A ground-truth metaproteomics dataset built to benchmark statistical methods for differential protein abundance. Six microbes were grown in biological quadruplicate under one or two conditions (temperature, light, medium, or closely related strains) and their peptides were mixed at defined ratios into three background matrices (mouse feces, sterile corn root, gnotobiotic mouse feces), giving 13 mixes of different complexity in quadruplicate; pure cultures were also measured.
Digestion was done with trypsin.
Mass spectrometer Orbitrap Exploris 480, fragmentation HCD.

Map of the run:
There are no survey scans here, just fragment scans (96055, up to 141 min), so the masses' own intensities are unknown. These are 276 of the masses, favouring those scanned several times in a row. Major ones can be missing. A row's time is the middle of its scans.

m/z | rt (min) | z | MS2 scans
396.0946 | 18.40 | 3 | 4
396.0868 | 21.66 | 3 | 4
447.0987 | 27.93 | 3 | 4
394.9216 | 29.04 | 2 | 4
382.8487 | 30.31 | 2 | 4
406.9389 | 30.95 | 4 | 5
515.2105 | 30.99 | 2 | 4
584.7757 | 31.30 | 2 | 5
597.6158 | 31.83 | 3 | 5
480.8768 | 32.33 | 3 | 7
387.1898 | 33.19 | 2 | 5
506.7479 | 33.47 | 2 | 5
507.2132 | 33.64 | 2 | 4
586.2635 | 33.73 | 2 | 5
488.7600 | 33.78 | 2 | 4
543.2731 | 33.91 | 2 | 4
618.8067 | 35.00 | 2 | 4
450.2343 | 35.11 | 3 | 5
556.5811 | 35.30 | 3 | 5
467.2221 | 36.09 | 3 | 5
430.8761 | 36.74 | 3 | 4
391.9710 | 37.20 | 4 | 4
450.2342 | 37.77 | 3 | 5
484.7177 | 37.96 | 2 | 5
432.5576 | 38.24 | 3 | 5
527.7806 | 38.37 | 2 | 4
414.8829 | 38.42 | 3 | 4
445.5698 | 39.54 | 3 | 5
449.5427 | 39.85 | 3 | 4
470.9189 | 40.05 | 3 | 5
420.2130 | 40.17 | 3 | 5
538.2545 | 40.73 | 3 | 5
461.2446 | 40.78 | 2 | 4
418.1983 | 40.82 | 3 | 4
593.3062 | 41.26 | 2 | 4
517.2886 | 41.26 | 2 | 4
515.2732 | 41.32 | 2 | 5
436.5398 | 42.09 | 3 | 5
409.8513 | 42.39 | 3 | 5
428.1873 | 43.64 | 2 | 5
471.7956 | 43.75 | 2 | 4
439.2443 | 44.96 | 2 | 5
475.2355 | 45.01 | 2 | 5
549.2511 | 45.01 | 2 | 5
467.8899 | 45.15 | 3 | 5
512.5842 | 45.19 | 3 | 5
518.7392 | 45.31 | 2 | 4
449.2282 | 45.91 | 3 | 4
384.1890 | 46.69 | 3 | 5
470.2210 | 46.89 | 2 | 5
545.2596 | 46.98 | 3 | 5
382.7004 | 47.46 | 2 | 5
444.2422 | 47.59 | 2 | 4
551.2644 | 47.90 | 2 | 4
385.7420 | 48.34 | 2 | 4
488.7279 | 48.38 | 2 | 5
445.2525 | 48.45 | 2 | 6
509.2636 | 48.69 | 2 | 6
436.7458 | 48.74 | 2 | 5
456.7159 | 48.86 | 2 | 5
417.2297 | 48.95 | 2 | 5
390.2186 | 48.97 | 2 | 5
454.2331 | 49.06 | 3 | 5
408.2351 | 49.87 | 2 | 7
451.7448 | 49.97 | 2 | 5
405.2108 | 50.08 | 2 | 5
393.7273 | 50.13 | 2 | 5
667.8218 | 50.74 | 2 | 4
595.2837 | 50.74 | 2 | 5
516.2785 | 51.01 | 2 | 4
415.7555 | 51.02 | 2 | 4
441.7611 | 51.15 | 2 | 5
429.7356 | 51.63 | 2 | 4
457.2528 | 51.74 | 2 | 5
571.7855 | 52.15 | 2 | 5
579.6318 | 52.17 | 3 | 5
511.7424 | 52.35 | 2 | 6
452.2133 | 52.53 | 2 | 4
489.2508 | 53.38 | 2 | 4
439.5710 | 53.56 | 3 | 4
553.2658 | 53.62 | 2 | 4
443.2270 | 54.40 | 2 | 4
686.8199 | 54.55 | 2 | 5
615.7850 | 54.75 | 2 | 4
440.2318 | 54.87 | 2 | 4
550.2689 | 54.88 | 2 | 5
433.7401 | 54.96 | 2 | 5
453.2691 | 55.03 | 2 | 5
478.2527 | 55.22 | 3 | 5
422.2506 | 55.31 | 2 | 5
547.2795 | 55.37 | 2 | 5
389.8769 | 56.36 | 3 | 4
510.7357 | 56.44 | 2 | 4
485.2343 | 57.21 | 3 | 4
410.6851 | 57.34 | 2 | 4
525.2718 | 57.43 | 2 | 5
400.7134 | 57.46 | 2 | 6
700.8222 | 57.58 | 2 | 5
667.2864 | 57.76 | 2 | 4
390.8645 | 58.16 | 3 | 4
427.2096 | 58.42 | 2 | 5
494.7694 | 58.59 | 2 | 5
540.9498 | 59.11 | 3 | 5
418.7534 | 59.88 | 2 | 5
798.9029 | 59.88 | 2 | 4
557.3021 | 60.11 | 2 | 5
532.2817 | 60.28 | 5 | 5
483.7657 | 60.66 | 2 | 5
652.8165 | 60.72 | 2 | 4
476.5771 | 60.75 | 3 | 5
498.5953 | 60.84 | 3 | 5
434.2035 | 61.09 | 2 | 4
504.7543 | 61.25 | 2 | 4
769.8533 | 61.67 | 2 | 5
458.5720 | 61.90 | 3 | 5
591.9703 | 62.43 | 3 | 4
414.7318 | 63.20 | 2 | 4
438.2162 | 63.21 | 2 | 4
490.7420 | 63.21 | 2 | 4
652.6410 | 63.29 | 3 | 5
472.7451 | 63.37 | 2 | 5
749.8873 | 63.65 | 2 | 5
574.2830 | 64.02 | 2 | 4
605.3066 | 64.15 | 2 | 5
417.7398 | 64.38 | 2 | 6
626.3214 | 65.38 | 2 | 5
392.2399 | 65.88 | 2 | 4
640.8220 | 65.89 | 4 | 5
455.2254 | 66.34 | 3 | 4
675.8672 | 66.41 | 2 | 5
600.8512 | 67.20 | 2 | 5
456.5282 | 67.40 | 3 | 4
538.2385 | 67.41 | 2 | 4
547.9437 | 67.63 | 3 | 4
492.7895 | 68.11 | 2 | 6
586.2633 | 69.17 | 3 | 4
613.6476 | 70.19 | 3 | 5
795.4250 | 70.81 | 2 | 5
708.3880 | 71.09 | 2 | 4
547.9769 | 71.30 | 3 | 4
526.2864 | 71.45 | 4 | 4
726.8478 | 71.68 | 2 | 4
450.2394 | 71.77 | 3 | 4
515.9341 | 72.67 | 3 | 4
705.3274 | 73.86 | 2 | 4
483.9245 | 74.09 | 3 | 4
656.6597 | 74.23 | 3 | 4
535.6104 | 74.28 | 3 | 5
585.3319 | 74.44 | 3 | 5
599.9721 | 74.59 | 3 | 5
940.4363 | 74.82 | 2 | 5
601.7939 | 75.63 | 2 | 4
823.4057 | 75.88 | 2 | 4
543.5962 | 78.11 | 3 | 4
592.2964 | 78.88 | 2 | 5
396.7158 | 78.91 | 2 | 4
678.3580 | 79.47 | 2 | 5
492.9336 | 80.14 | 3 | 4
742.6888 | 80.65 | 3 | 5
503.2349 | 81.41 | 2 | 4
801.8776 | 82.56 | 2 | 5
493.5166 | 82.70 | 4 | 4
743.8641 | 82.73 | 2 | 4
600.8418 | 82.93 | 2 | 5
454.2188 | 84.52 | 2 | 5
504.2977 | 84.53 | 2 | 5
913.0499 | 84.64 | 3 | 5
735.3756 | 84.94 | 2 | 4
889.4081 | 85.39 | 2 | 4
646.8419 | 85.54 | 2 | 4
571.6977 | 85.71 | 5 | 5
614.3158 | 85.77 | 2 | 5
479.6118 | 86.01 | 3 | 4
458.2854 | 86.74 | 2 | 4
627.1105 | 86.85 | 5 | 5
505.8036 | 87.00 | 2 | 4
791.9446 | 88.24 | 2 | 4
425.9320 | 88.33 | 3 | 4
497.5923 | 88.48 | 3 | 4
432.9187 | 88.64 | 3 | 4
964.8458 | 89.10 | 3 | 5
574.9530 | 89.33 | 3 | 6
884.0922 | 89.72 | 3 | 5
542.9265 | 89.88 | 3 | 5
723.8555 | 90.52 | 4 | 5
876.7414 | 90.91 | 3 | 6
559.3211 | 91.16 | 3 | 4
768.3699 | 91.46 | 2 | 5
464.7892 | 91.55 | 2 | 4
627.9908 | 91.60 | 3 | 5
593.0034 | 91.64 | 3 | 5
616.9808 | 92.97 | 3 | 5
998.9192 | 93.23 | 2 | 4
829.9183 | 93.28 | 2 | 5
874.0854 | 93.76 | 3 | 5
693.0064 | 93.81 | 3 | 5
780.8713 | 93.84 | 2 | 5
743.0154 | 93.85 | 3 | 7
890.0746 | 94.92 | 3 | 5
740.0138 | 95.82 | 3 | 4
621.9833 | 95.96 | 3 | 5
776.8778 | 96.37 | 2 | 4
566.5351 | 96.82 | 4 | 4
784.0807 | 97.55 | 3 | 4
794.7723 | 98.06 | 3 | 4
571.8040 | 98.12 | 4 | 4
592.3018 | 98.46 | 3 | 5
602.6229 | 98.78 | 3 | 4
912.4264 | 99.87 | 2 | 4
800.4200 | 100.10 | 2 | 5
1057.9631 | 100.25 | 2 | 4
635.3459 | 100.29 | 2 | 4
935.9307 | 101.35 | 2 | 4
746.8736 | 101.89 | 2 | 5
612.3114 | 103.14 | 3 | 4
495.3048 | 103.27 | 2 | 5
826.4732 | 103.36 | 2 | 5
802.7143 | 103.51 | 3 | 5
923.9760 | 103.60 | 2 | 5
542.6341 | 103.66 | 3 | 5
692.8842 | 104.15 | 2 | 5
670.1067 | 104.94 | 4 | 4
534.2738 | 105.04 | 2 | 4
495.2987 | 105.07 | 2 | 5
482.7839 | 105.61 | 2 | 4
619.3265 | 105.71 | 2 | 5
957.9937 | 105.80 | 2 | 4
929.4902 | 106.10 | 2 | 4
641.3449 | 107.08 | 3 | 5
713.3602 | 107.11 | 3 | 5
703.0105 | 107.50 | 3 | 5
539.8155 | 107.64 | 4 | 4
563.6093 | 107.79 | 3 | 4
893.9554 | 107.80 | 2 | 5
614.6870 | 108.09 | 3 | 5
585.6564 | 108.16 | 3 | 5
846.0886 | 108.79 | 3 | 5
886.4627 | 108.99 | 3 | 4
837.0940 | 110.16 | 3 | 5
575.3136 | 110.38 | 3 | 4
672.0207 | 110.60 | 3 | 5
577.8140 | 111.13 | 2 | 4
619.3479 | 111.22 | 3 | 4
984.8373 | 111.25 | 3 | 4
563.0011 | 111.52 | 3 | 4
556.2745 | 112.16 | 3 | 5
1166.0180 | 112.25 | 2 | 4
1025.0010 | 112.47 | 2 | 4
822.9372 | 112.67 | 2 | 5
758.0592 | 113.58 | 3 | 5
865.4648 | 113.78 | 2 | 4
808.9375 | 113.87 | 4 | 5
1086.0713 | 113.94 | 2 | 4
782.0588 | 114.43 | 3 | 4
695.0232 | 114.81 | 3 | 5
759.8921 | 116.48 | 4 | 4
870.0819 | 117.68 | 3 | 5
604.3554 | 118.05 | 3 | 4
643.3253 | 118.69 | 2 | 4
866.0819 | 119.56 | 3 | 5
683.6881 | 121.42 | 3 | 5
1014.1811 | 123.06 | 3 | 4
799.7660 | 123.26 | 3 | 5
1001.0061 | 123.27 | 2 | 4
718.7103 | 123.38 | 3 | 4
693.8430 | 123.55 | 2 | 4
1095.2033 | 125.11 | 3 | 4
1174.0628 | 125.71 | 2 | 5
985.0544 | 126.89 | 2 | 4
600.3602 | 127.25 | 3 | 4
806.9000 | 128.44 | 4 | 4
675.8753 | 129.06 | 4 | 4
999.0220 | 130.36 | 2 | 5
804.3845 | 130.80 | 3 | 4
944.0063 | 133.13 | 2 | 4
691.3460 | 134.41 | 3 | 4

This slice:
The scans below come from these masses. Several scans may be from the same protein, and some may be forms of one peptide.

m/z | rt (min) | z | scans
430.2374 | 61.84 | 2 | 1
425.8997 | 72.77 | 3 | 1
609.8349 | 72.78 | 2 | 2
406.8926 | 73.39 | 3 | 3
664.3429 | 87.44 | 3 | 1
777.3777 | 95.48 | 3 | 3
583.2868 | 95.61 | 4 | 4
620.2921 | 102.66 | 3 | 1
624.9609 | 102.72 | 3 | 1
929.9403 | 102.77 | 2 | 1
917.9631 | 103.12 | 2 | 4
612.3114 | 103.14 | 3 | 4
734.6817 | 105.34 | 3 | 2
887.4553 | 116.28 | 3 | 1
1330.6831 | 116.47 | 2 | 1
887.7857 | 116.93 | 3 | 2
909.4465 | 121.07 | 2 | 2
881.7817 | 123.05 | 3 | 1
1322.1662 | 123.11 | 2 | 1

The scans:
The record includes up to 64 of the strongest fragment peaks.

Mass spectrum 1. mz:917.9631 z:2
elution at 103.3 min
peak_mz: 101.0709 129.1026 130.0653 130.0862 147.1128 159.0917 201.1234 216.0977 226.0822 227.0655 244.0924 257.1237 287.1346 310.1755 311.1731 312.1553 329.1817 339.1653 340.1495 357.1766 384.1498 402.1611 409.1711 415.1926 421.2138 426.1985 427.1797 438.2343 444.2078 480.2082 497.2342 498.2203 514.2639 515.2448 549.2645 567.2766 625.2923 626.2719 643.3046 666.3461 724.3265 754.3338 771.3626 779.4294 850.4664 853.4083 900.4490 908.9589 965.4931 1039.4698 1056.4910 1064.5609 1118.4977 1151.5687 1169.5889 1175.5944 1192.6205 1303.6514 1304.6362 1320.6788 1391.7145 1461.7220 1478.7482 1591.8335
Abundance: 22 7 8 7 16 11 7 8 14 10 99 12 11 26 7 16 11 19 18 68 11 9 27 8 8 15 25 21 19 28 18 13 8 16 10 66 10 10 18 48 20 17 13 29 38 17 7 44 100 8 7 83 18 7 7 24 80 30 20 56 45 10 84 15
Shortlist:
- QDISAQQVDALVEQYK | secure
Source protein: Small ribosomal subunit protein bS6 (rpsF, Q1MJ10, Rhizobium johnstonii)
Matched peaks:
ion	m/z
y1	147.1128
y2	310.1755
y3	438.2343
y4	567.2766
y5	666.3461
y6	779.4294
y7	850.4664
y8	965.4931
y9	1064.5609
y10	1192.6205
y11	1320.6788
y12	1391.7145
y13	1478.7482
y14	1591.8335
b2	244.0924
b3	357.1766
b4	444.2078
b5	515.2448
b6	643.3046
b7	771.3626
b10	1056.4910
b11	1169.5889
y1-H2O	129.1026
y1-NH3	130.0862
y4-H2O	549.2645
y10-NH3	1175.5944
y11-NH3	1303.6514
y13-NH3	1461.7220
b2-H2O	226.0822
b2-NH3	227.0655
b3-H2O	339.1653
b3-NH3	340.1495
b4-H2O	426.1985
b4-NH3	427.1797
b5-H2O	497.2342
b5-NH3	498.2203
b6-H2O	625.2923
b6-NH3	626.2719
b7-NH3	754.3338
b8-NH3	853.4083
b10-NH3	1039.4698
b11-H2O	1151.5687
a1	101.0709
a2	216.0977
a3	329.1817
p-H2O 2+	908.9589
internal IS	201.1234
internal QQ	257.1237
internal SAQ	287.1346
internal SAQQ	415.1926

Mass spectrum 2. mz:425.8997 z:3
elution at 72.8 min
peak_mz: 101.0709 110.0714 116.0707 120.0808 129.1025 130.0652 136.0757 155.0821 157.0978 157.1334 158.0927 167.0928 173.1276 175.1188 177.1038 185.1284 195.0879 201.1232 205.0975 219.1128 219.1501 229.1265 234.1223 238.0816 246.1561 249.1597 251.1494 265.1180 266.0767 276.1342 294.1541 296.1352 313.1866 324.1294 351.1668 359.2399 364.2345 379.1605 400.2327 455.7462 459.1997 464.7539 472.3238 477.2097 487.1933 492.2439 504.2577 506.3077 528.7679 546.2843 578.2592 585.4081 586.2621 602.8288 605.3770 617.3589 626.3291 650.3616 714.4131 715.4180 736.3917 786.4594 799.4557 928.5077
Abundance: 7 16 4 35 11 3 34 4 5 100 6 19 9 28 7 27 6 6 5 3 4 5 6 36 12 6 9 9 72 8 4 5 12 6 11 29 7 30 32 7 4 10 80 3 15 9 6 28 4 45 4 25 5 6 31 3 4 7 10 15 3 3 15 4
Shortlist:
- ALYEH[Carbamidomethyl]VFLAR | probable
Source protein: Small ribosomal subunit protein bS6 (rpsF, Q1MJ10, Rhizobium johnstonii)
Matched peaks:
ion	m/z
y1	175.1188
y2	246.1561
y3	359.2399
y4	506.3077
y5	605.3770
y6	799.4557
y6 2+	400.2327
y7	928.5077
y7 2+	464.7539
y8 2+	546.2843
y9 2+	602.8288
b2	185.1284
y1-NH3	158.0927
y2-NH3	229.1265
y7-H2O 2+	455.7462
a2	157.1334
internal H[Carbamidomethyl]V	294.1541
internal EH[Carbamidomethyl]-CO	296.1352
internal EH[Carbamidomethyl]	324.1294
internal YEH[Carbamidomethyl]	487.1933
internal YEH[Carbamidomethyl]V	586.2621
imm H	110.0714
imm F	120.0808
imm Y	136.0757

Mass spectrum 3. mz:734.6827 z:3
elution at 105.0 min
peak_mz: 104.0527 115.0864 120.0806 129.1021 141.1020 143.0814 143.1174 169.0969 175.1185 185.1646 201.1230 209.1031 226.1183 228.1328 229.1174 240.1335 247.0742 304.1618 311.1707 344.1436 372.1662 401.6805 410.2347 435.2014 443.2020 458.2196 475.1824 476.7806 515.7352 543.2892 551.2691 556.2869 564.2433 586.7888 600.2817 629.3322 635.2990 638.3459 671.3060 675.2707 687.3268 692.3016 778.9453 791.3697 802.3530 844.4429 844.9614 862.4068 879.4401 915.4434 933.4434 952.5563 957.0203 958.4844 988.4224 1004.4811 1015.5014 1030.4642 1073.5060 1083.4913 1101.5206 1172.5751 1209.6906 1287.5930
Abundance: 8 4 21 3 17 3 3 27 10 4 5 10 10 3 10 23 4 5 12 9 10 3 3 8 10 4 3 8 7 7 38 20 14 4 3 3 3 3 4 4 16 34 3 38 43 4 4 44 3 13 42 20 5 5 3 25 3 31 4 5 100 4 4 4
Shortlist:
- AHYALMDIDAPAAAVQEMER | secure
Source protein: Small ribosomal subunit protein bS6 (rpsF, Q1MJ10, Rhizobium johnstonii)
Matched peaks:
ion	m/z
y1	175.1185
y2	304.1618
y3	435.2014
y4	564.2433
y5	692.3016
y6	791.3697
y7	862.4068
y8	933.4434
y9	1004.4811
y10 2+	551.2691
y11	1172.5751
y11 2+	586.7888
y12	1287.5930
b2	209.1031
b3	372.1662
b4	443.2020
b5	556.2869
b6	687.3268
b7	802.3530
b7 2+	401.6805
b8	915.4434
b8 2+	458.2196
b9	1030.4642
b9 2+	515.7352
b12 2+	635.2990
y5-NH3	675.2707
b10-H2O	1083.4913
p 2+	1101.5206
internal AA-CO	115.0864
internal AP-CO	141.1020
internal AA	143.0814
internal AP	169.0969
internal DI-CO	201.1230
internal VQ	228.1328
internal DI	229.1174
internal APA	240.1335
internal MD	247.0742
internal APAA	311.1707
internal DID	344.1436
internal MDID	475.1824
imm M	104.0527

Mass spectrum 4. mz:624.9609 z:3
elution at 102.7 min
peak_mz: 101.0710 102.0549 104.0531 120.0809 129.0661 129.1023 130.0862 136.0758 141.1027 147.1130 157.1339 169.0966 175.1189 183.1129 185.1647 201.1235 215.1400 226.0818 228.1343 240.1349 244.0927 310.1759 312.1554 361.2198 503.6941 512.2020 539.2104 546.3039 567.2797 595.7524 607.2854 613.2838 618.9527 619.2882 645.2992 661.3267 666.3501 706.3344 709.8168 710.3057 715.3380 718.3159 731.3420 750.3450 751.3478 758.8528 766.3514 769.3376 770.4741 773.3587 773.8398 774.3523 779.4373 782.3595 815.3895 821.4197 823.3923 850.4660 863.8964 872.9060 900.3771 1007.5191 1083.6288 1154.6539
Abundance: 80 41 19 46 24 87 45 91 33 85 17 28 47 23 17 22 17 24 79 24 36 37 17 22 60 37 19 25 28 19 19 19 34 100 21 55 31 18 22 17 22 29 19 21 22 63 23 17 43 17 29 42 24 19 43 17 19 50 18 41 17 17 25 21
Compared with scan 1, the neutral mass is about 37.95 Da heavier. Shared peaks include scan 1's b2, y1, y2, y4, y5, y6 and y7.
Shortlist:
- QDISAQQVDALVEQYK plus a calcium ion in place of two protons (+37.947 Da), site not determined | probable
Source protein: Small ribosomal subunit protein bS6 (rpsF, Q1MJ10, Rhizobium johnstonii)
Matched peaks:
ion	m/z
y1	147.1130
y2	310.1759
y4	567.2797
y5	666.3501
y6	779.4373
y7	850.4660
y12 2+	715.3380
y13 2+	758.8528
y14 2+	815.3895
y15 2+	872.9060
b2	244.0927
y1-H2O	129.1023
y1-NH3	130.0862
y10-NH3 2+	607.2854
y12-H2O 2+	706.3344
y13-NH3 2+	750.3450
y15-H2O 2+	863.8964
b2-H2O	226.0818
a1	101.0710
p-H2O 3+	618.9527
p-NH3 3+	619.2882
internal IS-H2O	183.1129
internal IS	201.1235
internal QV	228.1343
imm E	102.0549
imm Y	136.0758

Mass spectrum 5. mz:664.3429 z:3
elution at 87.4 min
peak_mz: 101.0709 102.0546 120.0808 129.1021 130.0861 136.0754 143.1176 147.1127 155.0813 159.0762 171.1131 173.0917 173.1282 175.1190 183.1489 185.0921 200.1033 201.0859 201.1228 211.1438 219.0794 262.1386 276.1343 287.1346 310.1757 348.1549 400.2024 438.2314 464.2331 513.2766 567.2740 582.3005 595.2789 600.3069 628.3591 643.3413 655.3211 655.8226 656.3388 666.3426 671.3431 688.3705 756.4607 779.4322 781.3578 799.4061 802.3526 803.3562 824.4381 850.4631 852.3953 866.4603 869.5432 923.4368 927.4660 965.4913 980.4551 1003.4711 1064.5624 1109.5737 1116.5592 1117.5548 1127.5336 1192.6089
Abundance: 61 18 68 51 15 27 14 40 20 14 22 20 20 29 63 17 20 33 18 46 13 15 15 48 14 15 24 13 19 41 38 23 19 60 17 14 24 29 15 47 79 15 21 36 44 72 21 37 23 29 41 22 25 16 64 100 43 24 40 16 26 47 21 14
Compared with scan 1, the neutral mass is about 156.10 Da heavier. Shared peaks include scan 1's y3, y4, y5, y6, y7, y8, y9 and y10. Shifted by that mass: scan 1's b3 to 513.2766 (b4 here), b4 to 600.3069 (b5 here), b5 to 671.3431 (b6 here), b6 to 799.4061 (b7 here), b7 to 927.4660 (b8 here).
Shortlist:
- RQDISAQQVDALVEQYK | secure
Source protein: Small ribosomal subunit protein bS6 (rpsF, Q1MJ10, Rhizobium johnstonii)
Matched peaks:
ion	m/z
y1	147.1127
y2	310.1757
y3	438.2314
y4	567.2740
y5	666.3426
y6	779.4322
y7	850.4631
y8	965.4913
y9	1064.5624
y10	1192.6089
b4	513.2766
b5	600.3069
b6	671.3431
b7	799.4061
b7 2+	400.2024
b8	927.4660
b8 2+	464.2331
y1-H2O	129.1021
y1-NH3	130.0861
b5-H2O	582.3005
internal SAQ	287.1346
imm Q	101.0709
imm E	102.0546
imm Y	136.0754

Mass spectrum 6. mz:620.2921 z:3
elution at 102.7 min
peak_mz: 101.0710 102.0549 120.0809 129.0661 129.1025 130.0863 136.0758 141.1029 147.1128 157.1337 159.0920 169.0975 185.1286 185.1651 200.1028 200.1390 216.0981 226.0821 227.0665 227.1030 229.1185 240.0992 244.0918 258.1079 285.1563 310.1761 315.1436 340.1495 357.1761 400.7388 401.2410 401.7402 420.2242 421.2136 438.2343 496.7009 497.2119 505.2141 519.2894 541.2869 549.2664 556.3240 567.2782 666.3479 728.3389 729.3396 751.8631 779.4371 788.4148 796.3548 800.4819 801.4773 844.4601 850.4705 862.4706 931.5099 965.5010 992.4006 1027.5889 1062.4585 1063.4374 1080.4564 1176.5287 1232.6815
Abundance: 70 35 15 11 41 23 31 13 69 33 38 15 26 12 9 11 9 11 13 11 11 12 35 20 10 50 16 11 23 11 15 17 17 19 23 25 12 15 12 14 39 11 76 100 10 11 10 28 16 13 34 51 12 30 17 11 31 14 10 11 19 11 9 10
Compared with scan 1, the neutral mass is about 23.94 Da heavier. Recurring here: that scan's b3, y1, y2, y3, y4, y5, y6 and y7. Moved by the same mass: that scan's b10 to 1080.4564.
Shortlist:
- QDISAQQVDALVEQYK with an aluminium ion in place of three protons (+23.958 Da) (unlocalised) | probable
Source protein: Small ribosomal subunit protein bS6 (rpsF, Q1MJ10, Rhizobium johnstonii)
Matched peaks:
ion	m/z
y1	147.1128
y2	310.1761
y3	438.2343
y4	567.2782
y5	666.3479
y6	779.4371
y7	850.4705
y13 2+	751.8631
b2	244.0918
b3	357.1761
b10	1080.4564
y1-H2O	129.1025
y1-NH3	130.0863
y3-H2O	420.2242
y3-NH3	421.2136
y4-H2O	549.2664
b2-H2O	226.0821
b2-NH3	227.0665
b3-NH3	340.1495
b9-NH3	992.4006
b10-H2O	1062.4585
b10-NH3	1063.4374
b11-NH3	1176.5287
a1	101.0710
a2	216.0981
internal AL-CO	157.1337
internal AL	185.1286
internal AQ	200.1028
internal DI	229.1185
internal EQ-H2O	240.0992
internal EQ	258.1079
imm E	102.0549
imm Y	136.0758

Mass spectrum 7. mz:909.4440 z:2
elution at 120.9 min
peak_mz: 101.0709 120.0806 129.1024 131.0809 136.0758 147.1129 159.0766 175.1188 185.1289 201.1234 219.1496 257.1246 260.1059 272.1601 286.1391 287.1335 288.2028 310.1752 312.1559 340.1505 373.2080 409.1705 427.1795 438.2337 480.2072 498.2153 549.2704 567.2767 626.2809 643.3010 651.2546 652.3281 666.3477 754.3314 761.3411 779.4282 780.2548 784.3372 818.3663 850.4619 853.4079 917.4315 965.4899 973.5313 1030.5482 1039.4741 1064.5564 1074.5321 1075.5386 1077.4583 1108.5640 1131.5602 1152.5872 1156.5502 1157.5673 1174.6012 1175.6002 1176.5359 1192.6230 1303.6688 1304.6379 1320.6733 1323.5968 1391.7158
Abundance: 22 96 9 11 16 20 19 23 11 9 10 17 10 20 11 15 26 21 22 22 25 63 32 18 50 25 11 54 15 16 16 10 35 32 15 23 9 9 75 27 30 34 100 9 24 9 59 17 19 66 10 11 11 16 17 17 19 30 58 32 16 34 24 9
Against scan 1, this peptide measures about 17.04 Da lighter. Recurring here: that scan's y5, y6, y7, y8, y9, y10, y11 and y12. Moved by the same mass: that scan's b4 to 427.1795, b5 to 498.2153, b6 to 626.2809, b7 to 754.3314, b10 to 1039.4741.
Shortlist:
- [Gln->pyro-Glu]-QDISAQQVDALVEQYK | secure
Source protein: Small ribosomal subunit protein bS6 (rpsF, Q1MJ10, Rhizobium johnstonii)
Matched peaks:
ion	m/z
y1	147.1129
y2	310.1752
y3	438.2337
y4	567.2767
y5	666.3477
y6	779.4282
y7	850.4619
y8	965.4899
y9	1064.5564
y10	1192.6230
y11	1320.6733
y12	1391.7158
b3	340.1505
b4	427.1795
b5	498.2153
b6	626.2809
b7	754.3314
b8	853.4079
b10	1039.4741
y1-H2O	129.1024
y4-H2O	549.2704
y10-H2O	1174.6012
y10-NH3	1175.6002
y11-NH3	1303.6688
y11-NH3 2+	652.3281
b4-H2O	409.1705
b5-H2O	480.2072
a3	312.1559
internal AL	185.1289
internal IS	201.1234
internal QQ	257.1246
internal VDA	286.1391
internal SAQ	287.1335
imm Q	101.0709
imm Y	136.0758
Likely interfering peptide: SALTPAEAATGADFVFVC[Carbamidomethyl]VGNDEDLR (3+), giving b2 159.0766, y1 175.1188, b3 272.1601, y2 288.2028, b4 373.2080, y6 761.3411, y7 818.3663, y8 917.4315, y9 1077.4583, b13 1156.5502, y10 1176.5359, y11 1323.5968

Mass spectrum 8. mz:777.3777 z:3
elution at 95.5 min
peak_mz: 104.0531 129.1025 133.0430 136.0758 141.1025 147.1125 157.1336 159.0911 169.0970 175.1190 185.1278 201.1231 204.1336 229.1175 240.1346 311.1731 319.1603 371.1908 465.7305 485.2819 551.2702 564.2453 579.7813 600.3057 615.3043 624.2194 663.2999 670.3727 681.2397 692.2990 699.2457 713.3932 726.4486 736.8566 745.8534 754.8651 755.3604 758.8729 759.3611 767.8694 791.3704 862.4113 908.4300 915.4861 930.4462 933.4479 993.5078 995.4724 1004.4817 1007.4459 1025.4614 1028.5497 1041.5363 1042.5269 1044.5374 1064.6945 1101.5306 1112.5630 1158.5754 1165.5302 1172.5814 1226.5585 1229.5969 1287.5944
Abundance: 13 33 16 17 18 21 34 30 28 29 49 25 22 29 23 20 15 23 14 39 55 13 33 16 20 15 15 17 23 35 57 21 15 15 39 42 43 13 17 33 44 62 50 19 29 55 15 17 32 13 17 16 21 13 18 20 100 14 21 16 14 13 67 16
Relative to scan 3, this peptide measures about 128.09 Da heavier. Shared peaks include scan 3's y5, y6, y7, y8, y9, y10 2+, y11 and y12. Moved by the same mass, divided by the ion's charge: scan 3's b7 to 930.4462 (b8 here), b7 2+ to 465.7305 (b8 2+ here), b9 2+ to 579.7813 (b10 2+ here).
Shortlist:
- KAHYALMDIDAPAAAVQEMER | secure
Source protein: Small ribosomal subunit protein bS6 (rpsF, Q1MJ10, Rhizobium johnstonii)
Matched peaks:
ion	m/z
y1	175.1190
y4	564.2453
y5	692.2990
y6	791.3704
y7	862.4113
y8	933.4479
y9	1004.4817
y10	1101.5306
y10 2+	551.2702
y11	1172.5814
y12	1287.5944
b8	930.4462
b8 2+	465.7305
b10	1158.5754
b10 2+	579.7813
b11	1229.5969
b11 2+	615.3043
internal APA	240.1346
internal APAA	311.1731
imm M	104.0531
imm Y	136.0758

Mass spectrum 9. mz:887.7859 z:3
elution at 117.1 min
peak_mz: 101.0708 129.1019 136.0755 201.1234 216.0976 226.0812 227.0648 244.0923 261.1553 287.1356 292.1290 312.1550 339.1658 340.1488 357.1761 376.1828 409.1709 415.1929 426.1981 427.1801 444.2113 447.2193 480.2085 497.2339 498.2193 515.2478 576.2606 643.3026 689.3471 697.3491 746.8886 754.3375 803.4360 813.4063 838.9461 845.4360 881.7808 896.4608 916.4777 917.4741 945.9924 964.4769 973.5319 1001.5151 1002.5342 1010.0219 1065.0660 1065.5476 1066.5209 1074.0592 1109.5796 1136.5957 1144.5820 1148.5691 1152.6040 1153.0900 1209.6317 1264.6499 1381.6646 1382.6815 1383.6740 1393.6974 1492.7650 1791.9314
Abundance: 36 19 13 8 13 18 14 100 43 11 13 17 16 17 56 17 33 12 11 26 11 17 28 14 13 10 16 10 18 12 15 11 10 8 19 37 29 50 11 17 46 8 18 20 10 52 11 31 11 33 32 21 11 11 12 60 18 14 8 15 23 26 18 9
Relative to scan 1, this peptide measures about 826.42 Da heavier. The peaks in common include that scan's b2, b3, b4, b5 and b6. Moved by the same mass: that scan's y1 to 973.5319 (y10 here), y2 to 1136.5957 (y11 here), y3 to 1264.6499 (y12 here), y4 to 1393.6974 (y13 here), y5 to 1492.7650 (y14 here).
Shortlist:
- QDISAQQVDALVEQYKGVIEAN[Deamidated]GGK | secure
Source protein: Small ribosomal subunit protein bS6 (rpsF, Q1MJ10, Rhizobium johnstonii)
Matched peaks:
ion	m/z
y3	261.1553
y4	376.1828
y5	447.2193
y6	576.2606
y7	689.3471
y9	845.4360
y10	973.5319
y11	1136.5957
y12	1264.6499
y13	1393.6974
y13 2+	697.3491
y14	1492.7650
y14 2+	746.8886
y15 2+	803.4360
y16 2+	838.9461
y17	1791.9314
y17 2+	896.4608
y18 2+	945.9924
y19 2+	1010.0219
y20 2+	1074.0592
y21 2+	1109.5796
y22 2+	1153.0900
y23 2+	1209.6317
b2	244.0923
b3	357.1761
b4	444.2113
b5	515.2478
b6	643.3026
y1-H2O	129.1019
y19-NH3 2+	1001.5151
y20-NH3 2+	1065.5476
y22-NH3 2+	1144.5820
b2-H2O	226.0812
b2-NH3	227.0648
b3-H2O	339.1658
b3-NH3	340.1488
b4-H2O	426.1981
b4-NH3	427.1801
b5-H2O	497.2339
b5-NH3	498.2193
b7-NH3	754.3375
a1	101.0708
a2	216.0976
p-H2O 3+	881.7808
internal IS	201.1234
internal SAQ	287.1356
internal QY	292.1290
internal SAQQ	415.1929
imm Y	136.0755

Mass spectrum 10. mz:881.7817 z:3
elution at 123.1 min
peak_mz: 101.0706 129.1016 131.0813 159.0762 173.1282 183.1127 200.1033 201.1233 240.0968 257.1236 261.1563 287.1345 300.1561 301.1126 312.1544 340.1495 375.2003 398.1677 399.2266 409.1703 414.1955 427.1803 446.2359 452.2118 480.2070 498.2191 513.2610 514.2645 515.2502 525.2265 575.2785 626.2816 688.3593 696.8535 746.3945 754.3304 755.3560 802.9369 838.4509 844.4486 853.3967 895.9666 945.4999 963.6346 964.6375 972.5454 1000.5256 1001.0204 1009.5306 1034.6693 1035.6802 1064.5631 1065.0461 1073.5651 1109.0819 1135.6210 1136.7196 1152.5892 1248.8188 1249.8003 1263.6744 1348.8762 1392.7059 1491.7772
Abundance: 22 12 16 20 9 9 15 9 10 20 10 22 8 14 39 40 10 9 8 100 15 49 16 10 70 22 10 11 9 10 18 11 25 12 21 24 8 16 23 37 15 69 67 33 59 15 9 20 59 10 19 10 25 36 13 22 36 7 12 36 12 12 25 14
Compared with scan 7, this peptide measures about 825.45 Da heavier. Recurring here: that scan's b3, b4, b5, b6, b7 and b8. Shifted by that mass: that scan's y1 to 972.5454 (y10 here), y2 to 1135.6210 (y11 here), y3 to 1263.6744 (y12 here), y4 to 1392.7059 (y13 here), y5 to 1491.7772 (y14 here).
Shortlist:
- [Gln->pyro-Glu]-QDISAQQVDALVEQYKGVIEANGGK | secure
Source protein: Small ribosomal subunit protein bS6 (rpsF, Q1MJ10, Rhizobium johnstonii)
Matched peaks:
ion	m/z
y3	261.1563
y3 2+	131.0813
y4	375.2003
y5	446.2359
y6	575.2785
y7	688.3593
y9	844.4486
y10	972.5454
y11	1135.6210
y12	1263.6744
y13	1392.7059
y13 2+	696.8535
y14	1491.7772
y14 2+	746.3945
y15 2+	802.9369
y16 2+	838.4509
y17 2+	895.9666
y18 2+	945.4999
y19 2+	1009.5306
y20 2+	1073.5651
y21 2+	1109.0819
y22 2+	1152.5892
b3	340.1495
b4	427.1803
b5	498.2191
b6	626.2816
b7	754.3304
b8	853.3967
y1-H2O	129.1016
y19-H2O 2+	1000.5256
y19-NH3 2+	1001.0204
y20-H2O 2+	1064.5631
y20-NH3 2+	1065.0461
b4-H2O	409.1703
b5-H2O	480.2070
a3	312.1544
internal SA	159.0762
internal IS-CO	173.1282
internal IS-H2O	183.1127
internal AQ	200.1033
internal IS	201.1233
internal QQ	257.1236
internal SAQ	287.1345
internal DAL	300.1561
imm Q	101.0706
Likely interfering peptide: GQDLVITAPVVALPLVR (2+), giving b3 301.1126, b4 414.1955, y9 963.6346, y10 1034.6693

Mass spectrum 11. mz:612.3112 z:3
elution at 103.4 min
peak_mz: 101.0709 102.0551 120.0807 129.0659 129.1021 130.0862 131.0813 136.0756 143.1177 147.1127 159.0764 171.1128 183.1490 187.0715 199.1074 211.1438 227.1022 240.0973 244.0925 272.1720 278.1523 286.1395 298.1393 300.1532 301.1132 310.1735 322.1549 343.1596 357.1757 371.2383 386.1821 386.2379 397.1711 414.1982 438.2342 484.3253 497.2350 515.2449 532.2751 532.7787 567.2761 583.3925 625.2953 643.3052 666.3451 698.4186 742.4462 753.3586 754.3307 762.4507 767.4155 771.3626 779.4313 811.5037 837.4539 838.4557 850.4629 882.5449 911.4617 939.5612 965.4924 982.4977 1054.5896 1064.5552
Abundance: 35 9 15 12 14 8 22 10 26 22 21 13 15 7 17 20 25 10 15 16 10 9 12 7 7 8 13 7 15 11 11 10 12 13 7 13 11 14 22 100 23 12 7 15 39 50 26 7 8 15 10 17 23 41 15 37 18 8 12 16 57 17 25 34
Same neutral mass as scan 1, at another charge and at about the same time. Recurring here: that scan's y2, y3, y4, y5, y6, y7, y8 and y9.
Shortlist:
- QDISAQQVDALVEQYK | secure
Source protein: Small ribosomal subunit protein bS6 (rpsF, Q1MJ10, Rhizobium johnstonii)
Matched peaks:
ion	m/z
y1	147.1127
y2	310.1735
y3	438.2342
y4	567.2761
y5	666.3451
y6	779.4313
y7	850.4629
y8	965.4924
y9	1064.5552
y9 2+	532.7787
b2	244.0925
b3	357.1757
b5	515.2449
b6	643.3052
b7	771.3626
y1-H2O	129.1021
y1-NH3	130.0862
b5-H2O	497.2350
b6-H2O	625.2953
b7-H2O	753.3586
b7-NH3	754.3307
a1	101.0709
internal SA-CO	131.0813
internal SA	159.0764
internal DA	187.0715
internal DAL	300.1532
imm E	102.0551
imm Y	136.0756
Likely interfering peptide: GLDGAIDVIVPR (2+), giving b2 171.1128, y2 272.1720, b3 286.1395, b4 343.1596, y3 371.2383, b5 414.1982, y4 484.3253, y5 583.3925, y6 698.4186, y7 811.5037, y8 882.5449, y9 939.5612, y10 1054.5896

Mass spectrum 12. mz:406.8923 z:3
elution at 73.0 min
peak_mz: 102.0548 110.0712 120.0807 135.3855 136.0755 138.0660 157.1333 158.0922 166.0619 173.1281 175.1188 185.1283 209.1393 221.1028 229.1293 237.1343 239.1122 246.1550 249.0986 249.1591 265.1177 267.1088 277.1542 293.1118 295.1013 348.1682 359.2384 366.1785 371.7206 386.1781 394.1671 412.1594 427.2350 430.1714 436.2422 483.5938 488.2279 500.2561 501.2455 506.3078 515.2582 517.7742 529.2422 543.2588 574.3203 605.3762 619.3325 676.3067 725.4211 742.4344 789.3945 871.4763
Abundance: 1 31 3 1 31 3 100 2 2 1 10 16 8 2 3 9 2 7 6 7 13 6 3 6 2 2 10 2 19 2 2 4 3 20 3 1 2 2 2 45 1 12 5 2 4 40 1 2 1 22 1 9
Against scan 2, this peptide measures about 57.02 Da lighter. Shared peaks include that scan's b2, y1, y2, y3, y4 and y5. Moved by the same mass, divided by the ion's charge: scan 2's y6 to 742.4344, y6 2+ to 371.7206, y7 to 871.4763, y7 2+ to 436.2422, y8 2+ to 517.7742.
Shortlist:
- ALYEHVFLAR | secure
Source protein: Small ribosomal subunit protein bS6 (rpsF, Q1MJ10, Rhizobium johnstonii)
Matched peaks:
ion	m/z
y1	175.1188
y2	246.1550
y3	359.2384
y4	506.3078
y5	605.3762
y6	742.4344
y6 2+	371.7206
y7	871.4763
y7 2+	436.2422
y8 2+	517.7742
y9 2+	574.3203
b2	185.1283
y1-NH3	158.0922
y2-NH3	229.1293
y7-H2O 2+	427.2350
a2	157.1333
internal HV-CO	209.1393
internal HV	237.1343
internal EH-CO	239.1122
internal EH-H2O	249.0986
internal LY-CO	249.1591
internal YE-CO	265.1177
internal EH	267.1088
internal LY	277.1542
internal YE	293.1118
internal EHV-H2O	348.1682
internal EHV	366.1785
internal YEH-H2O	412.1594
internal YEH	430.1714
internal YEHV	529.2422
internal LYEH	543.2588
imm E	102.0548
imm H	110.0712
imm F	120.0807
imm Y	136.0755

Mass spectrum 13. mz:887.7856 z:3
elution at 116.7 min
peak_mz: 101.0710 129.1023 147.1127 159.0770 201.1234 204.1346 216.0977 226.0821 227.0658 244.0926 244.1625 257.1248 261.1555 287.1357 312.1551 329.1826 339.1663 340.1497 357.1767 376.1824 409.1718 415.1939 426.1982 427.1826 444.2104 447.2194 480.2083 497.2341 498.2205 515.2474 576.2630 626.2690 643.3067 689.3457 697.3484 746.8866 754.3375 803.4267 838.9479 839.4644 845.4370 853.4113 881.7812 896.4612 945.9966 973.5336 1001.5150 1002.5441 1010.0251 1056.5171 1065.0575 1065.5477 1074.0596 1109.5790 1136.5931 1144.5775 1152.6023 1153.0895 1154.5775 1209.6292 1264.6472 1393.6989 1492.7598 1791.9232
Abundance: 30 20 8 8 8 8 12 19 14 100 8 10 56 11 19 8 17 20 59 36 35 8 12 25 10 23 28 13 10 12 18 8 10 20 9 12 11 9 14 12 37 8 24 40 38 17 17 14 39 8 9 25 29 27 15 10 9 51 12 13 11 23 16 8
Same precursor as scan 9 and at about the same time. Recurring here: scan 9's y17, y17 2+, y18 2+, y19 2+, y20 2+, y21 2+, y22 2+ and y23 2+.
Shortlist:
- QDISAQQVDALVEQYKGVIEAN[Deamidated]GGK | secure
Source protein: Small ribosomal subunit protein bS6 (rpsF, Q1MJ10, Rhizobium johnstonii)
Matched peaks:
ion	m/z
y1	147.1127
y2	204.1346
y3	261.1555
y4	376.1824
y5	447.2194
y6	576.2630
y7	689.3457
y9	845.4370
y10	973.5336
y11	1136.5931
y12	1264.6472
y13	1393.6989
y13 2+	697.3484
y14	1492.7598
y14 2+	746.8866
y15 2+	803.4267
y16 2+	838.9479
y17	1791.9232
y17 2+	896.4612
y18 2+	945.9966
y19 2+	1010.0251
y20 2+	1074.0596
y21 2+	1109.5790
y22 2+	1153.0895
y23 2+	1209.6292
b2	244.0926
b3	357.1767
b4	444.2104
b5	515.2474
b6	643.3067
y1-H2O	129.1023
y19-NH3 2+	1001.5150
y20-H2O 2+	1065.0575
y20-NH3 2+	1065.5477
y22-NH3 2+	1144.5775
b2-H2O	226.0821
b2-NH3	227.0658
b3-H2O	339.1663
b3-NH3	340.1497
b4-H2O	426.1982
b4-NH3	427.1826
b5-H2O	497.2341
b5-NH3	498.2205
b7-NH3	754.3375
b8-NH3	853.4113
a1	101.0710
a2	216.0977
a3	329.1826
p-H2O 3+	881.7812
internal SA	159.0770
internal IS	201.1234
internal QQ	257.1248
internal SAQ	287.1357
internal SAQQ	415.1939

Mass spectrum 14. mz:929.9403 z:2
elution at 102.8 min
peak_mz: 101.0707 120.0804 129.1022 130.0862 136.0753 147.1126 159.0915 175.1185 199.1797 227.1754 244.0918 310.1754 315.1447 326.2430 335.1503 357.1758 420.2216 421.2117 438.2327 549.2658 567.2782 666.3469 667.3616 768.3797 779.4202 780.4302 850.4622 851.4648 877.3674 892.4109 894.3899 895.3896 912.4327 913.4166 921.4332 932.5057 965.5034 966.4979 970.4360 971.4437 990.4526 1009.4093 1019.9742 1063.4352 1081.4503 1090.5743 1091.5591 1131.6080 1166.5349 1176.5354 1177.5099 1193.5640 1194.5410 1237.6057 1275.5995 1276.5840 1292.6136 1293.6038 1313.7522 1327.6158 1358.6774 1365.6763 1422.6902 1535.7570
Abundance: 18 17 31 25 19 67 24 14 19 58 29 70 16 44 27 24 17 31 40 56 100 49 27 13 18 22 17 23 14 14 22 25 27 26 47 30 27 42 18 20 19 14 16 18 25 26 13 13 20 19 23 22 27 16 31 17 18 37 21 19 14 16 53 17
Shortlist: none found

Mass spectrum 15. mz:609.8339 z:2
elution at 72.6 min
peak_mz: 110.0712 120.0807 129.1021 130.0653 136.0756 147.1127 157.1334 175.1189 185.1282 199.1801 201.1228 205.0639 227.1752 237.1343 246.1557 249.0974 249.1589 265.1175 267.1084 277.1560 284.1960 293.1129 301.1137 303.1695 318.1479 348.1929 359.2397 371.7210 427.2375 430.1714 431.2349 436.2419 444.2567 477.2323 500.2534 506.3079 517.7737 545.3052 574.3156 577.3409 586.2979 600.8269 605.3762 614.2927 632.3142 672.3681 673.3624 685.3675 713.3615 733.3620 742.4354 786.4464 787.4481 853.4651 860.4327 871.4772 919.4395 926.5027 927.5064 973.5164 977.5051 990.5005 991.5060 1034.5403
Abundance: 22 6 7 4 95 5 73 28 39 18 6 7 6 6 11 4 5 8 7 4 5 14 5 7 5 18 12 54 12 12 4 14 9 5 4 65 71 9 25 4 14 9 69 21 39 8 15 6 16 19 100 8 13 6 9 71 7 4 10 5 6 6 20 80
The same neutral mass as scan 12, in a different charge state and at about the same time. Recurring here: that scan's y4, y5, y6, y6 2+, y7, y7 2+, y8 2+ and y9 2+.
Shortlist:
- ALYEHVFLAR | secure
Source protein: Small ribosomal subunit protein bS6 (rpsF, Q1MJ10, Rhizobium johnstonii)
Matched peaks:
ion	m/z
y1	175.1189
y2	246.1557
y3	359.2397
y4	506.3079
y5	605.3762
y6	742.4354
y6 2+	371.7210
y7	871.4772
y7 2+	436.2419
y8	1034.5403
y8 2+	517.7737
y9 2+	574.3156
b2	185.1282
b3	348.1929
b4	477.2323
b5	614.2927
b6	713.3615
b7	860.4327
b8	973.5164
y7-H2O	853.4651
y7-H2O 2+	427.2375
a2	157.1334
a5	586.2979
a6	685.3675
p-H2O 2+	600.8269
internal HV	237.1343
internal EH-H2O	249.0974
internal LY-CO	249.1589
internal YE-CO	265.1175
internal EH	267.1084
internal LY	277.1560
internal YE	293.1129
internal YEH	430.1714
imm H	110.0712
imm F	120.0807
imm Y	136.0756
Likely interfering peptide: LLGM[Oxidation]IQTPATR (2+), giving b2 227.1752, b3 284.1960, b4 431.2349, y4 444.2567, y5 545.3052, y6 673.3624, y7 786.4464, y9 990.5005

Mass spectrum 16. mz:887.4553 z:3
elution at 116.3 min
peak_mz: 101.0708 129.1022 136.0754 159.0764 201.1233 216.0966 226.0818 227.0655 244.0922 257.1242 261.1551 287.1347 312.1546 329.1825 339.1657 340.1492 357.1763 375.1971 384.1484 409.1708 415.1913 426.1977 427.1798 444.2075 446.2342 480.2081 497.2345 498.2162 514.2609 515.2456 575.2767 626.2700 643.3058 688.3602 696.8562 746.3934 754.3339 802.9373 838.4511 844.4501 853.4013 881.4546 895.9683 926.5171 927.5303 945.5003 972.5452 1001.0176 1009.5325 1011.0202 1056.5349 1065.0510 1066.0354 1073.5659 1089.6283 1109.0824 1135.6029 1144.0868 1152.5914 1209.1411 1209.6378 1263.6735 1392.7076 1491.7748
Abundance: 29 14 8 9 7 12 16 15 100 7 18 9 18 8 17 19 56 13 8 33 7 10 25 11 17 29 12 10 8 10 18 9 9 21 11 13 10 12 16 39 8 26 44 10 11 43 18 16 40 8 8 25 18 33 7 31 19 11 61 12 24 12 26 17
Compared with scan 13, this peptide measures about 0.99 Da lighter. The peaks in common include that scan's b2, b3, b4, b5, b6 and y3. Moved by the same mass: that scan's y4 to 375.1971, y5 to 446.2342, y6 to 575.2767, y7 to 688.3602, y9 to 844.4501.
Shortlist:
- QDISAQQVDALVEQYKGVIEANGGK | secure
Source protein: Small ribosomal subunit protein bS6 (rpsF, Q1MJ10, Rhizobium johnstonii)
Matched peaks:
ion	m/z
y3	261.1551
y4	375.1971
y5	446.2342
y6	575.2767
y7	688.3602
y9	844.4501
y10	972.5452
y11	1135.6029
y12	1263.6735
y13	1392.7076
y13 2+	696.8562
y14	1491.7748
y14 2+	746.3934
y15 2+	802.9373
y16 2+	838.4511
y17 2+	895.9683
y18 2+	945.5003
y19 2+	1009.5325
y20 2+	1073.5659
y21 2+	1109.0824
y22 2+	1152.5914
y23 2+	1209.1411
b2	244.0922
b3	357.1763
b4	444.2075
b5	515.2456
b6	643.3058
y1-H2O	129.1022
y19-NH3 2+	1001.0176
y20-NH3 2+	1065.0510
y22-NH3 2+	1144.0868
b2-H2O	226.0818
b2-NH3	227.0655
b3-H2O	339.1657
b3-NH3	340.1492
b4-H2O	426.1977
b4-NH3	427.1798
b5-H2O	497.2345
b5-NH3	498.2162
b6-NH3	626.2700
b7-NH3	754.3339
b8-NH3	853.4013
a1	101.0708
a2	216.0966
a3	329.1825
p-H2O 3+	881.4546
internal SA	159.0764
internal IS	201.1233
internal QQ	257.1242
internal SAQ	287.1347
internal SAQQ	415.1913
imm Y	136.0754
y23 2+ iso1	1209.6378

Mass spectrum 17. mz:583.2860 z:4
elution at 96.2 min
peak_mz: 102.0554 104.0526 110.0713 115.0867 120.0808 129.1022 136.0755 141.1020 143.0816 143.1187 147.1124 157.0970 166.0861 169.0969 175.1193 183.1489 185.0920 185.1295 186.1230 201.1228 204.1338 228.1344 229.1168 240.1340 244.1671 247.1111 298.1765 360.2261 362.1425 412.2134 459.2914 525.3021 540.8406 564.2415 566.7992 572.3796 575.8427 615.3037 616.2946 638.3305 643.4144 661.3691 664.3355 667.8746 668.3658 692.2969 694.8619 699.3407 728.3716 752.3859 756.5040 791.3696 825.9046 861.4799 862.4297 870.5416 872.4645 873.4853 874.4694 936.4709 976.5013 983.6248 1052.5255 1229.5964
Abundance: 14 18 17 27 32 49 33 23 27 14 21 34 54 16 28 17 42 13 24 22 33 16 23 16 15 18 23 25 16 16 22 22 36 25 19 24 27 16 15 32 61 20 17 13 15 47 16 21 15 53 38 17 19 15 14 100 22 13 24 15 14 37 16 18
The same neutral mass as scan 8, in a different charge state. Shared peaks include scan 8's b11, b11 2+, y1, y4, y5 and y6.
Shortlist:
- KAHYALMDIDAPAAAVQEMER | probable
Source protein: Small ribosomal subunit protein bS6 (rpsF, Q1MJ10, Rhizobium johnstonii)
Matched peaks:
ion	m/z
y1	175.1193
y4	564.2415
y5	692.2969
y6	791.3696
b11	1229.5964
b11 2+	615.3037
b13 2+	699.3407
imm E	102.0554
imm M	104.0526
imm H	110.0713
imm Y	136.0755

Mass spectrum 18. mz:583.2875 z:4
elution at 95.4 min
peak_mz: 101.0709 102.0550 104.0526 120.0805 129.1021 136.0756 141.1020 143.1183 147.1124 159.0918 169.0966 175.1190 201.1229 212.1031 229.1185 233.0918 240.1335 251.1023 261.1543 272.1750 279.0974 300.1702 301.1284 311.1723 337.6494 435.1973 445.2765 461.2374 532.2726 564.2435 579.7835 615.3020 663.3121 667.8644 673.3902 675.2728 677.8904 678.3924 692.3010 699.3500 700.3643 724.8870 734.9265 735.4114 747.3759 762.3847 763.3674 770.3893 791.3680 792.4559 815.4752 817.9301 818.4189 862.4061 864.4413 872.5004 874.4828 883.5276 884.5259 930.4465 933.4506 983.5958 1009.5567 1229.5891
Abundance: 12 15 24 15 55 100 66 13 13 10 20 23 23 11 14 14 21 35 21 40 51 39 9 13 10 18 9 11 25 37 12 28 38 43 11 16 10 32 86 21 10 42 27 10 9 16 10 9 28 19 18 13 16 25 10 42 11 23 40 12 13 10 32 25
Same precursor as scan 17. Shared peaks include that scan's b11, b11 2+, b13 2+, y1, y4, y5 and y6.
Shortlist:
- KAHYALMDIDAPAAAVQEMER | secure
Source protein: Small ribosomal subunit protein bS6 (rpsF, Q1MJ10, Rhizobium johnstonii)
Matched peaks:
ion	m/z
y1	175.1190
y3	435.1973
y4	564.2435
y5	692.3010
y6	791.3680
y7	862.4061
y8	933.4506
b8	930.4465
b10 2+	579.7835
b11	1229.5891
b11 2+	615.3020
b13 2+	699.3500
b15 2+	770.3893
y5-NH3	675.2728
y5-H2O 2+	337.6494
internal APA	240.1335
internal APAA	311.1723
imm Q	101.0709
imm E	102.0550
imm M	104.0526
imm Y	136.0756

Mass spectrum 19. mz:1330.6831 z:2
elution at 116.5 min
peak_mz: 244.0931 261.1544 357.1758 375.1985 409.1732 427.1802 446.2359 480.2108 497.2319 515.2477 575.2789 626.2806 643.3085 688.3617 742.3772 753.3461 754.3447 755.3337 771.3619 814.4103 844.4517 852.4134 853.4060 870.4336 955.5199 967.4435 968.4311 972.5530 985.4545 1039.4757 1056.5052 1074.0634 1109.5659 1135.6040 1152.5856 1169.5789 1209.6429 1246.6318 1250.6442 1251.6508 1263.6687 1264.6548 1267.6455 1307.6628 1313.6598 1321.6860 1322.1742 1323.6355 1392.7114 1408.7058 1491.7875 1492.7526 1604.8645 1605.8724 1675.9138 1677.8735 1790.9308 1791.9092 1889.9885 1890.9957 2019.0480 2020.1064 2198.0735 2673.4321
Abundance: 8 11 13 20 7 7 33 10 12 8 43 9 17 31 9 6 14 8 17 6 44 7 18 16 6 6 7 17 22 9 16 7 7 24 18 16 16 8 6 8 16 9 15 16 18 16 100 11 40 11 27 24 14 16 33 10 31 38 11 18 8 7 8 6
Same neutral mass as scan 16, in a different charge state and at about the same time. The peaks in common include that scan's y7, y9, y10, y11, y12, y13, y14 and y22 2+.
Shortlist:
- QDISAQQVDALVEQYKGVIEANGGK | secure
Source protein: Small ribosomal subunit protein bS6 (rpsF, Q1MJ10, Rhizobium johnstonii)
Matched peaks:
ion	m/z
y3	261.1544
y4	375.1985
y5	446.2359
y6	575.2789
y7	688.3617
y9	844.4517
y10	972.5530
y11	1135.6040
y12	1263.6687
y13	1392.7114
y14	1491.7875
y15	1604.8645
y16	1675.9138
y17	1790.9308
y18	1889.9885
y22 2+	1152.5856
b2	244.0931
b3	357.1758
b5	515.2477
b6	643.3085
b7	771.3619
b8	870.4336
b9	985.4545
b10	1056.5052
b11	1169.5789
y10-NH3	955.5199
y12-NH3	1246.6318
b4-NH3	427.1802
b5-H2O	497.2319
b6-NH3	626.2806
b7-H2O	753.3461
b7-NH3	754.3447
b8-H2O	852.4134
b8-NH3	853.4060
b9-H2O	967.4435
b9-NH3	968.4311
b10-NH3	1039.4757
b12-H2O	1250.6442
b20-NH3	2198.0735
p-H2O 2+	1321.6860
p-NH3 2+	1322.1742
b12-H2O iso1	1251.6508
y15 iso1	1605.8724
y18 iso1	1890.9957

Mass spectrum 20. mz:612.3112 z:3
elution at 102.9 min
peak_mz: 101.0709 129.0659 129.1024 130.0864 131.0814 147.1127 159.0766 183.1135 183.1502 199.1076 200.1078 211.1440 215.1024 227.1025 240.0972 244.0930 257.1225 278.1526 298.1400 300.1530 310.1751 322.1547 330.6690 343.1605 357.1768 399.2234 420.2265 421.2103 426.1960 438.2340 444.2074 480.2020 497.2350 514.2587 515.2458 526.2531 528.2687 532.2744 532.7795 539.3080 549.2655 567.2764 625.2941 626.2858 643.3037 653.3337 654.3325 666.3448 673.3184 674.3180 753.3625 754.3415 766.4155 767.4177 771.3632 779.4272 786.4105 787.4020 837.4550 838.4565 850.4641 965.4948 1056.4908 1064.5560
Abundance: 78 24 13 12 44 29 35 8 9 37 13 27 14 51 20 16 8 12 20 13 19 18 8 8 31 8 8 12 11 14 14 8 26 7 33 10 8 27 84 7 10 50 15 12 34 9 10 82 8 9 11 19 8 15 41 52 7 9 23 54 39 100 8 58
Same precursor as scan 11 and at about the same time. The peaks in common include scan 11's y3, y4, y5, y6, y7, y8, y9 and y9 2+.
Shortlist:
- QDISAQQVDALVEQYK | secure
Source protein: Small ribosomal subunit protein bS6 (rpsF, Q1MJ10, Rhizobium johnstonii)
Matched peaks:
ion	m/z
y1	147.1127
y2	310.1751
y3	438.2340
y4	567.2764
y5	666.3448
y6	779.4272
y7	850.4641
y8	965.4948
y9	1064.5560
y9 2+	532.7795
b2	244.0930
b3	357.1768
b4	444.2074
b5	515.2458
b6	643.3037
b7	771.3632
b10	1056.4908
y1-H2O	129.1024
y1-NH3	130.0864
y3-H2O	420.2265
y3-NH3	421.2103
y4-H2O	549.2655
b4-H2O	426.1960
b5-H2O	497.2350
b6-H2O	625.2941
b7-NH3	754.3415
a1	101.0709
internal SA-CO	131.0814
internal SA	159.0766
internal VD	215.1024
internal QQ	257.1225
internal DAL	300.1530
internal QVD	343.1605
internal VDAL	399.2234

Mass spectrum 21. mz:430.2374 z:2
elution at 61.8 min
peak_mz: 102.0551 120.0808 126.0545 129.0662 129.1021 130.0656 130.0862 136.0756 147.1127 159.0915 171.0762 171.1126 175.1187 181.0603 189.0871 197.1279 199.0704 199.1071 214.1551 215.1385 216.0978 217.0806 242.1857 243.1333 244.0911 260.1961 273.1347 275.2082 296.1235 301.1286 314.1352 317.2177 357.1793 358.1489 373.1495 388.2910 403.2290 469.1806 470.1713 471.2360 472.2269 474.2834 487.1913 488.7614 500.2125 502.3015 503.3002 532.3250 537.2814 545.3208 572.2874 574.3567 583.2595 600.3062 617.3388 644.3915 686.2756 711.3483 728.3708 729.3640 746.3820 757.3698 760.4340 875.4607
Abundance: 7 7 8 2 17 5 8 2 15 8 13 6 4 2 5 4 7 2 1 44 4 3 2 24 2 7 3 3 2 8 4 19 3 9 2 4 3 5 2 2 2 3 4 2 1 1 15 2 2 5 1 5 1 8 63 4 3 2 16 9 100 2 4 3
Shortlist:
- IENWGLK | secure
Source protein: Small ribosomal subunit protein bS6 (rpsF, Q1MJ10, Rhizobium johnstonii)
Matched peaks:
ion	m/z
y1	147.1127
y2	260.1961
y3	317.2177
y4	503.3002
y5	617.3388
y6	746.3820
b2	243.1333
b3	357.1793
y1-H2O	129.1021
y1-NH3	130.0862
y2-H2O	242.1857
y6-H2O	728.3708
a2	215.1385
internal GL	171.1126
internal EN-CO	216.0978
internal EN	244.0911
internal NW-CO	273.1347
internal NW	301.1286
internal NWG	358.1489
internal NWGL	471.2360
internal ENWG	487.1913
imm E	102.0551
imm W	159.0915
Likely interfering peptide: ESPTDWADLKK (3+), giving b2 217.0806, y2 275.2082, b3 314.1352, y3 388.2910, y5 574.3567, y6 760.4340, y7 875.4607

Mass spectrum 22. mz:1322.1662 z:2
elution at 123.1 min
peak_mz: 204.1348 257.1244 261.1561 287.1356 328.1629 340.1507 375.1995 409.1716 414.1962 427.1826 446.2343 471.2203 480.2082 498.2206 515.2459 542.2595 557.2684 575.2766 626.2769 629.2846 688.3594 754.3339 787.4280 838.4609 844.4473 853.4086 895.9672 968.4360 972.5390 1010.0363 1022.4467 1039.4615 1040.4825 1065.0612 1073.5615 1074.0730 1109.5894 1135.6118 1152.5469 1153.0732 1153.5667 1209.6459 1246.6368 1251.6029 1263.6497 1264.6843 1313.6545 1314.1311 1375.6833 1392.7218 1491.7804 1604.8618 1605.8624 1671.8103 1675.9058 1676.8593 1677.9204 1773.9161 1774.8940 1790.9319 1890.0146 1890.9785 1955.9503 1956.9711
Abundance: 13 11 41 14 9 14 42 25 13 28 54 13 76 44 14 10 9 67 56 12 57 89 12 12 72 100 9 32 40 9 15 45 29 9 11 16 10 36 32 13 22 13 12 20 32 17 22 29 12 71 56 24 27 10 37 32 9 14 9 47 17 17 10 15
Same neutral mass as scan 10, at another charge and at about the same time. Recurring here: scan 10's y10, y11, y12, y13, y14, y16 2+, y17 2+ and y20 2+.
Shortlist:
- [Gln->pyro-Glu]-QDISAQQVDALVEQYKGVIEANGGK | secure
Source protein: Small ribosomal subunit protein bS6 (rpsF, Q1MJ10, Rhizobium johnstonii)
Matched peaks:
ion	m/z
y2	204.1348
y3	261.1561
y4	375.1995
y5	446.2343
y6	575.2766
y7	688.3594
y8	787.4280
y9	844.4473
y10	972.5390
y11	1135.6118
y12	1263.6497
y13	1392.7218
y14	1491.7804
y15	1604.8618
y16	1675.9058
y16 2+	838.4609
y17	1790.9319
y17 2+	895.9672
y18	1890.0146
y20 2+	1073.5615
b3	340.1507
b4	427.1826
b5	498.2206
b6	626.2769
b7	754.3339
b8	853.4086
b9	968.4360
b10	1039.4615
b11	1152.5469
b12	1251.6029
b15	1671.8103
b18	1955.9503
y6-H2O	557.2684
y12-NH3	1246.6368
y13-NH3	1375.6833
y17-NH3	1773.9161
y20-NH3 2+	1065.0612
b4-H2O	409.1716
b5-H2O	480.2082
b10-NH3	1022.4467
p-NH3 2+	1313.6545
internal QQ	257.1244
internal SAQ	287.1356
internal AQQ	328.1629
internal QVDA	414.1962
internal QQVD	471.2203
y15 iso1	1605.8624

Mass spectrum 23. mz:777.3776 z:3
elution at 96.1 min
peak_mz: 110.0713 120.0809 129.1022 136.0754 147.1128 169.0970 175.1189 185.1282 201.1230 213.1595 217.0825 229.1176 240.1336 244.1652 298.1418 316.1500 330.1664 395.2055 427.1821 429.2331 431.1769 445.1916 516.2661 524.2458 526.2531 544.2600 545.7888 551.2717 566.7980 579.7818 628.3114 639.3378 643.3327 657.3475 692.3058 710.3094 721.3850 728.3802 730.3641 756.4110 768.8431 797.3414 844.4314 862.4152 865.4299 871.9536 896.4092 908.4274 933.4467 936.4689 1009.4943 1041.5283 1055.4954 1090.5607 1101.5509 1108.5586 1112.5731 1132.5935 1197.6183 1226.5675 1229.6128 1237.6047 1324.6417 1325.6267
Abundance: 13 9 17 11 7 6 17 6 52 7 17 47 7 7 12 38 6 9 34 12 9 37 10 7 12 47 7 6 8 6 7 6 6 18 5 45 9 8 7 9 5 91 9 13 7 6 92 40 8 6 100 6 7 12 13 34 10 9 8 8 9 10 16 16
Same precursor as scan 8. Recurring here: scan 8's b10 2+, b11, y1, y5, y7, y8, y10 and y10 2+.
Shortlist:
- KAHYALMDIDAPAAAVQEMER | probable
Source protein: Small ribosomal subunit protein bS6 (rpsF, Q1MJ10, Rhizobium johnstonii)
Matched peaks:
ion	m/z
y1	175.1189
y5	692.3058
y7	862.4152
y8	933.4467
y10	1101.5509
y10 2+	551.2717
b10 2+	579.7818
b11	1229.6128
imm H	110.0713
imm Y	136.0754
Likely interfering peptide: DISEVIVSGEEGYR (2+), giving b2 229.1176, b3 316.1500, y3 395.2055, b4 445.1916, y4 524.2458, b5 544.2600, b6 657.3475, y6 710.3094, b7 756.4110, y7 797.3414, y8 896.4092, y9 1009.4943, y10 1108.5586, y11 1237.6047, y12 1324.6417

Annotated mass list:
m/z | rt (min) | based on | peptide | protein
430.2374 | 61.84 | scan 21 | IENWGLK | rpsF
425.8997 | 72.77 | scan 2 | ALYEH[Carbamidomethyl]VFLAR | rpsF
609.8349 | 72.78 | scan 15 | ALYEHVFLAR | rpsF
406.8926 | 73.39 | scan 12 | ALYEHVFLAR | rpsF
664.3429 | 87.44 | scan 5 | RQDISAQQVDALVEQYK | rpsF
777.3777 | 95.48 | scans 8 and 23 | KAHYALMDIDAPAAAVQEMER | rpsF
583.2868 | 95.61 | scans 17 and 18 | KAHYALMDIDAPAAAVQEMER | rpsF
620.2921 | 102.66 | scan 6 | QDISAQQVDALVEQYK and an aluminium ion in place of three protons (+23.958 Da), position not fixed by the fragments | rpsF
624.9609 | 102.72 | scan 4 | QDISAQQVDALVEQYK and a calcium ion in place of two protons (+37.947 Da), position not fixed by the fragments | rpsF
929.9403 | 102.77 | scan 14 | unknown | -
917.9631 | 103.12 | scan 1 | QDISAQQVDALVEQYK | rpsF
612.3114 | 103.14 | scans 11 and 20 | QDISAQQVDALVEQYK | rpsF
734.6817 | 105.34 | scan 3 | AHYALMDIDAPAAAVQEMER | rpsF
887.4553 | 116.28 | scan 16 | QDISAQQVDALVEQYKGVIEANGGK | rpsF
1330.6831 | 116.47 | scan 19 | QDISAQQVDALVEQYKGVIEANGGK | rpsF
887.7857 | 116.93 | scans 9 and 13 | QDISAQQVDALVEQYKGVIEAN[Deamidated]GGK | rpsF
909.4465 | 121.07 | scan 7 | [Gln->pyro-Glu]-QDISAQQVDALVEQYK | rpsF
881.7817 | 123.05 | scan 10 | [Gln->pyro-Glu]-QDISAQQVDALVEQYKGVIEANGGK | rpsF
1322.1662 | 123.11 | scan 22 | [Gln->pyro-Glu]-QDISAQQVDALVEQYKGVIEANGGK | rpsF

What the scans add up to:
- Scans 1, 2, 3, 4, 5, 6, 7, 8, 9, 10, 11, 12, 13, 15, 16, 17, 18, 19, 20, 21, 22 and 23: 7 peptides of Small ribosomal subunit protein bS6 (rpsF, Q1MJ10, Rhizobium johnstonii). These scans cover residues 2-36, 40-46 and 57-77 of its 155 residues.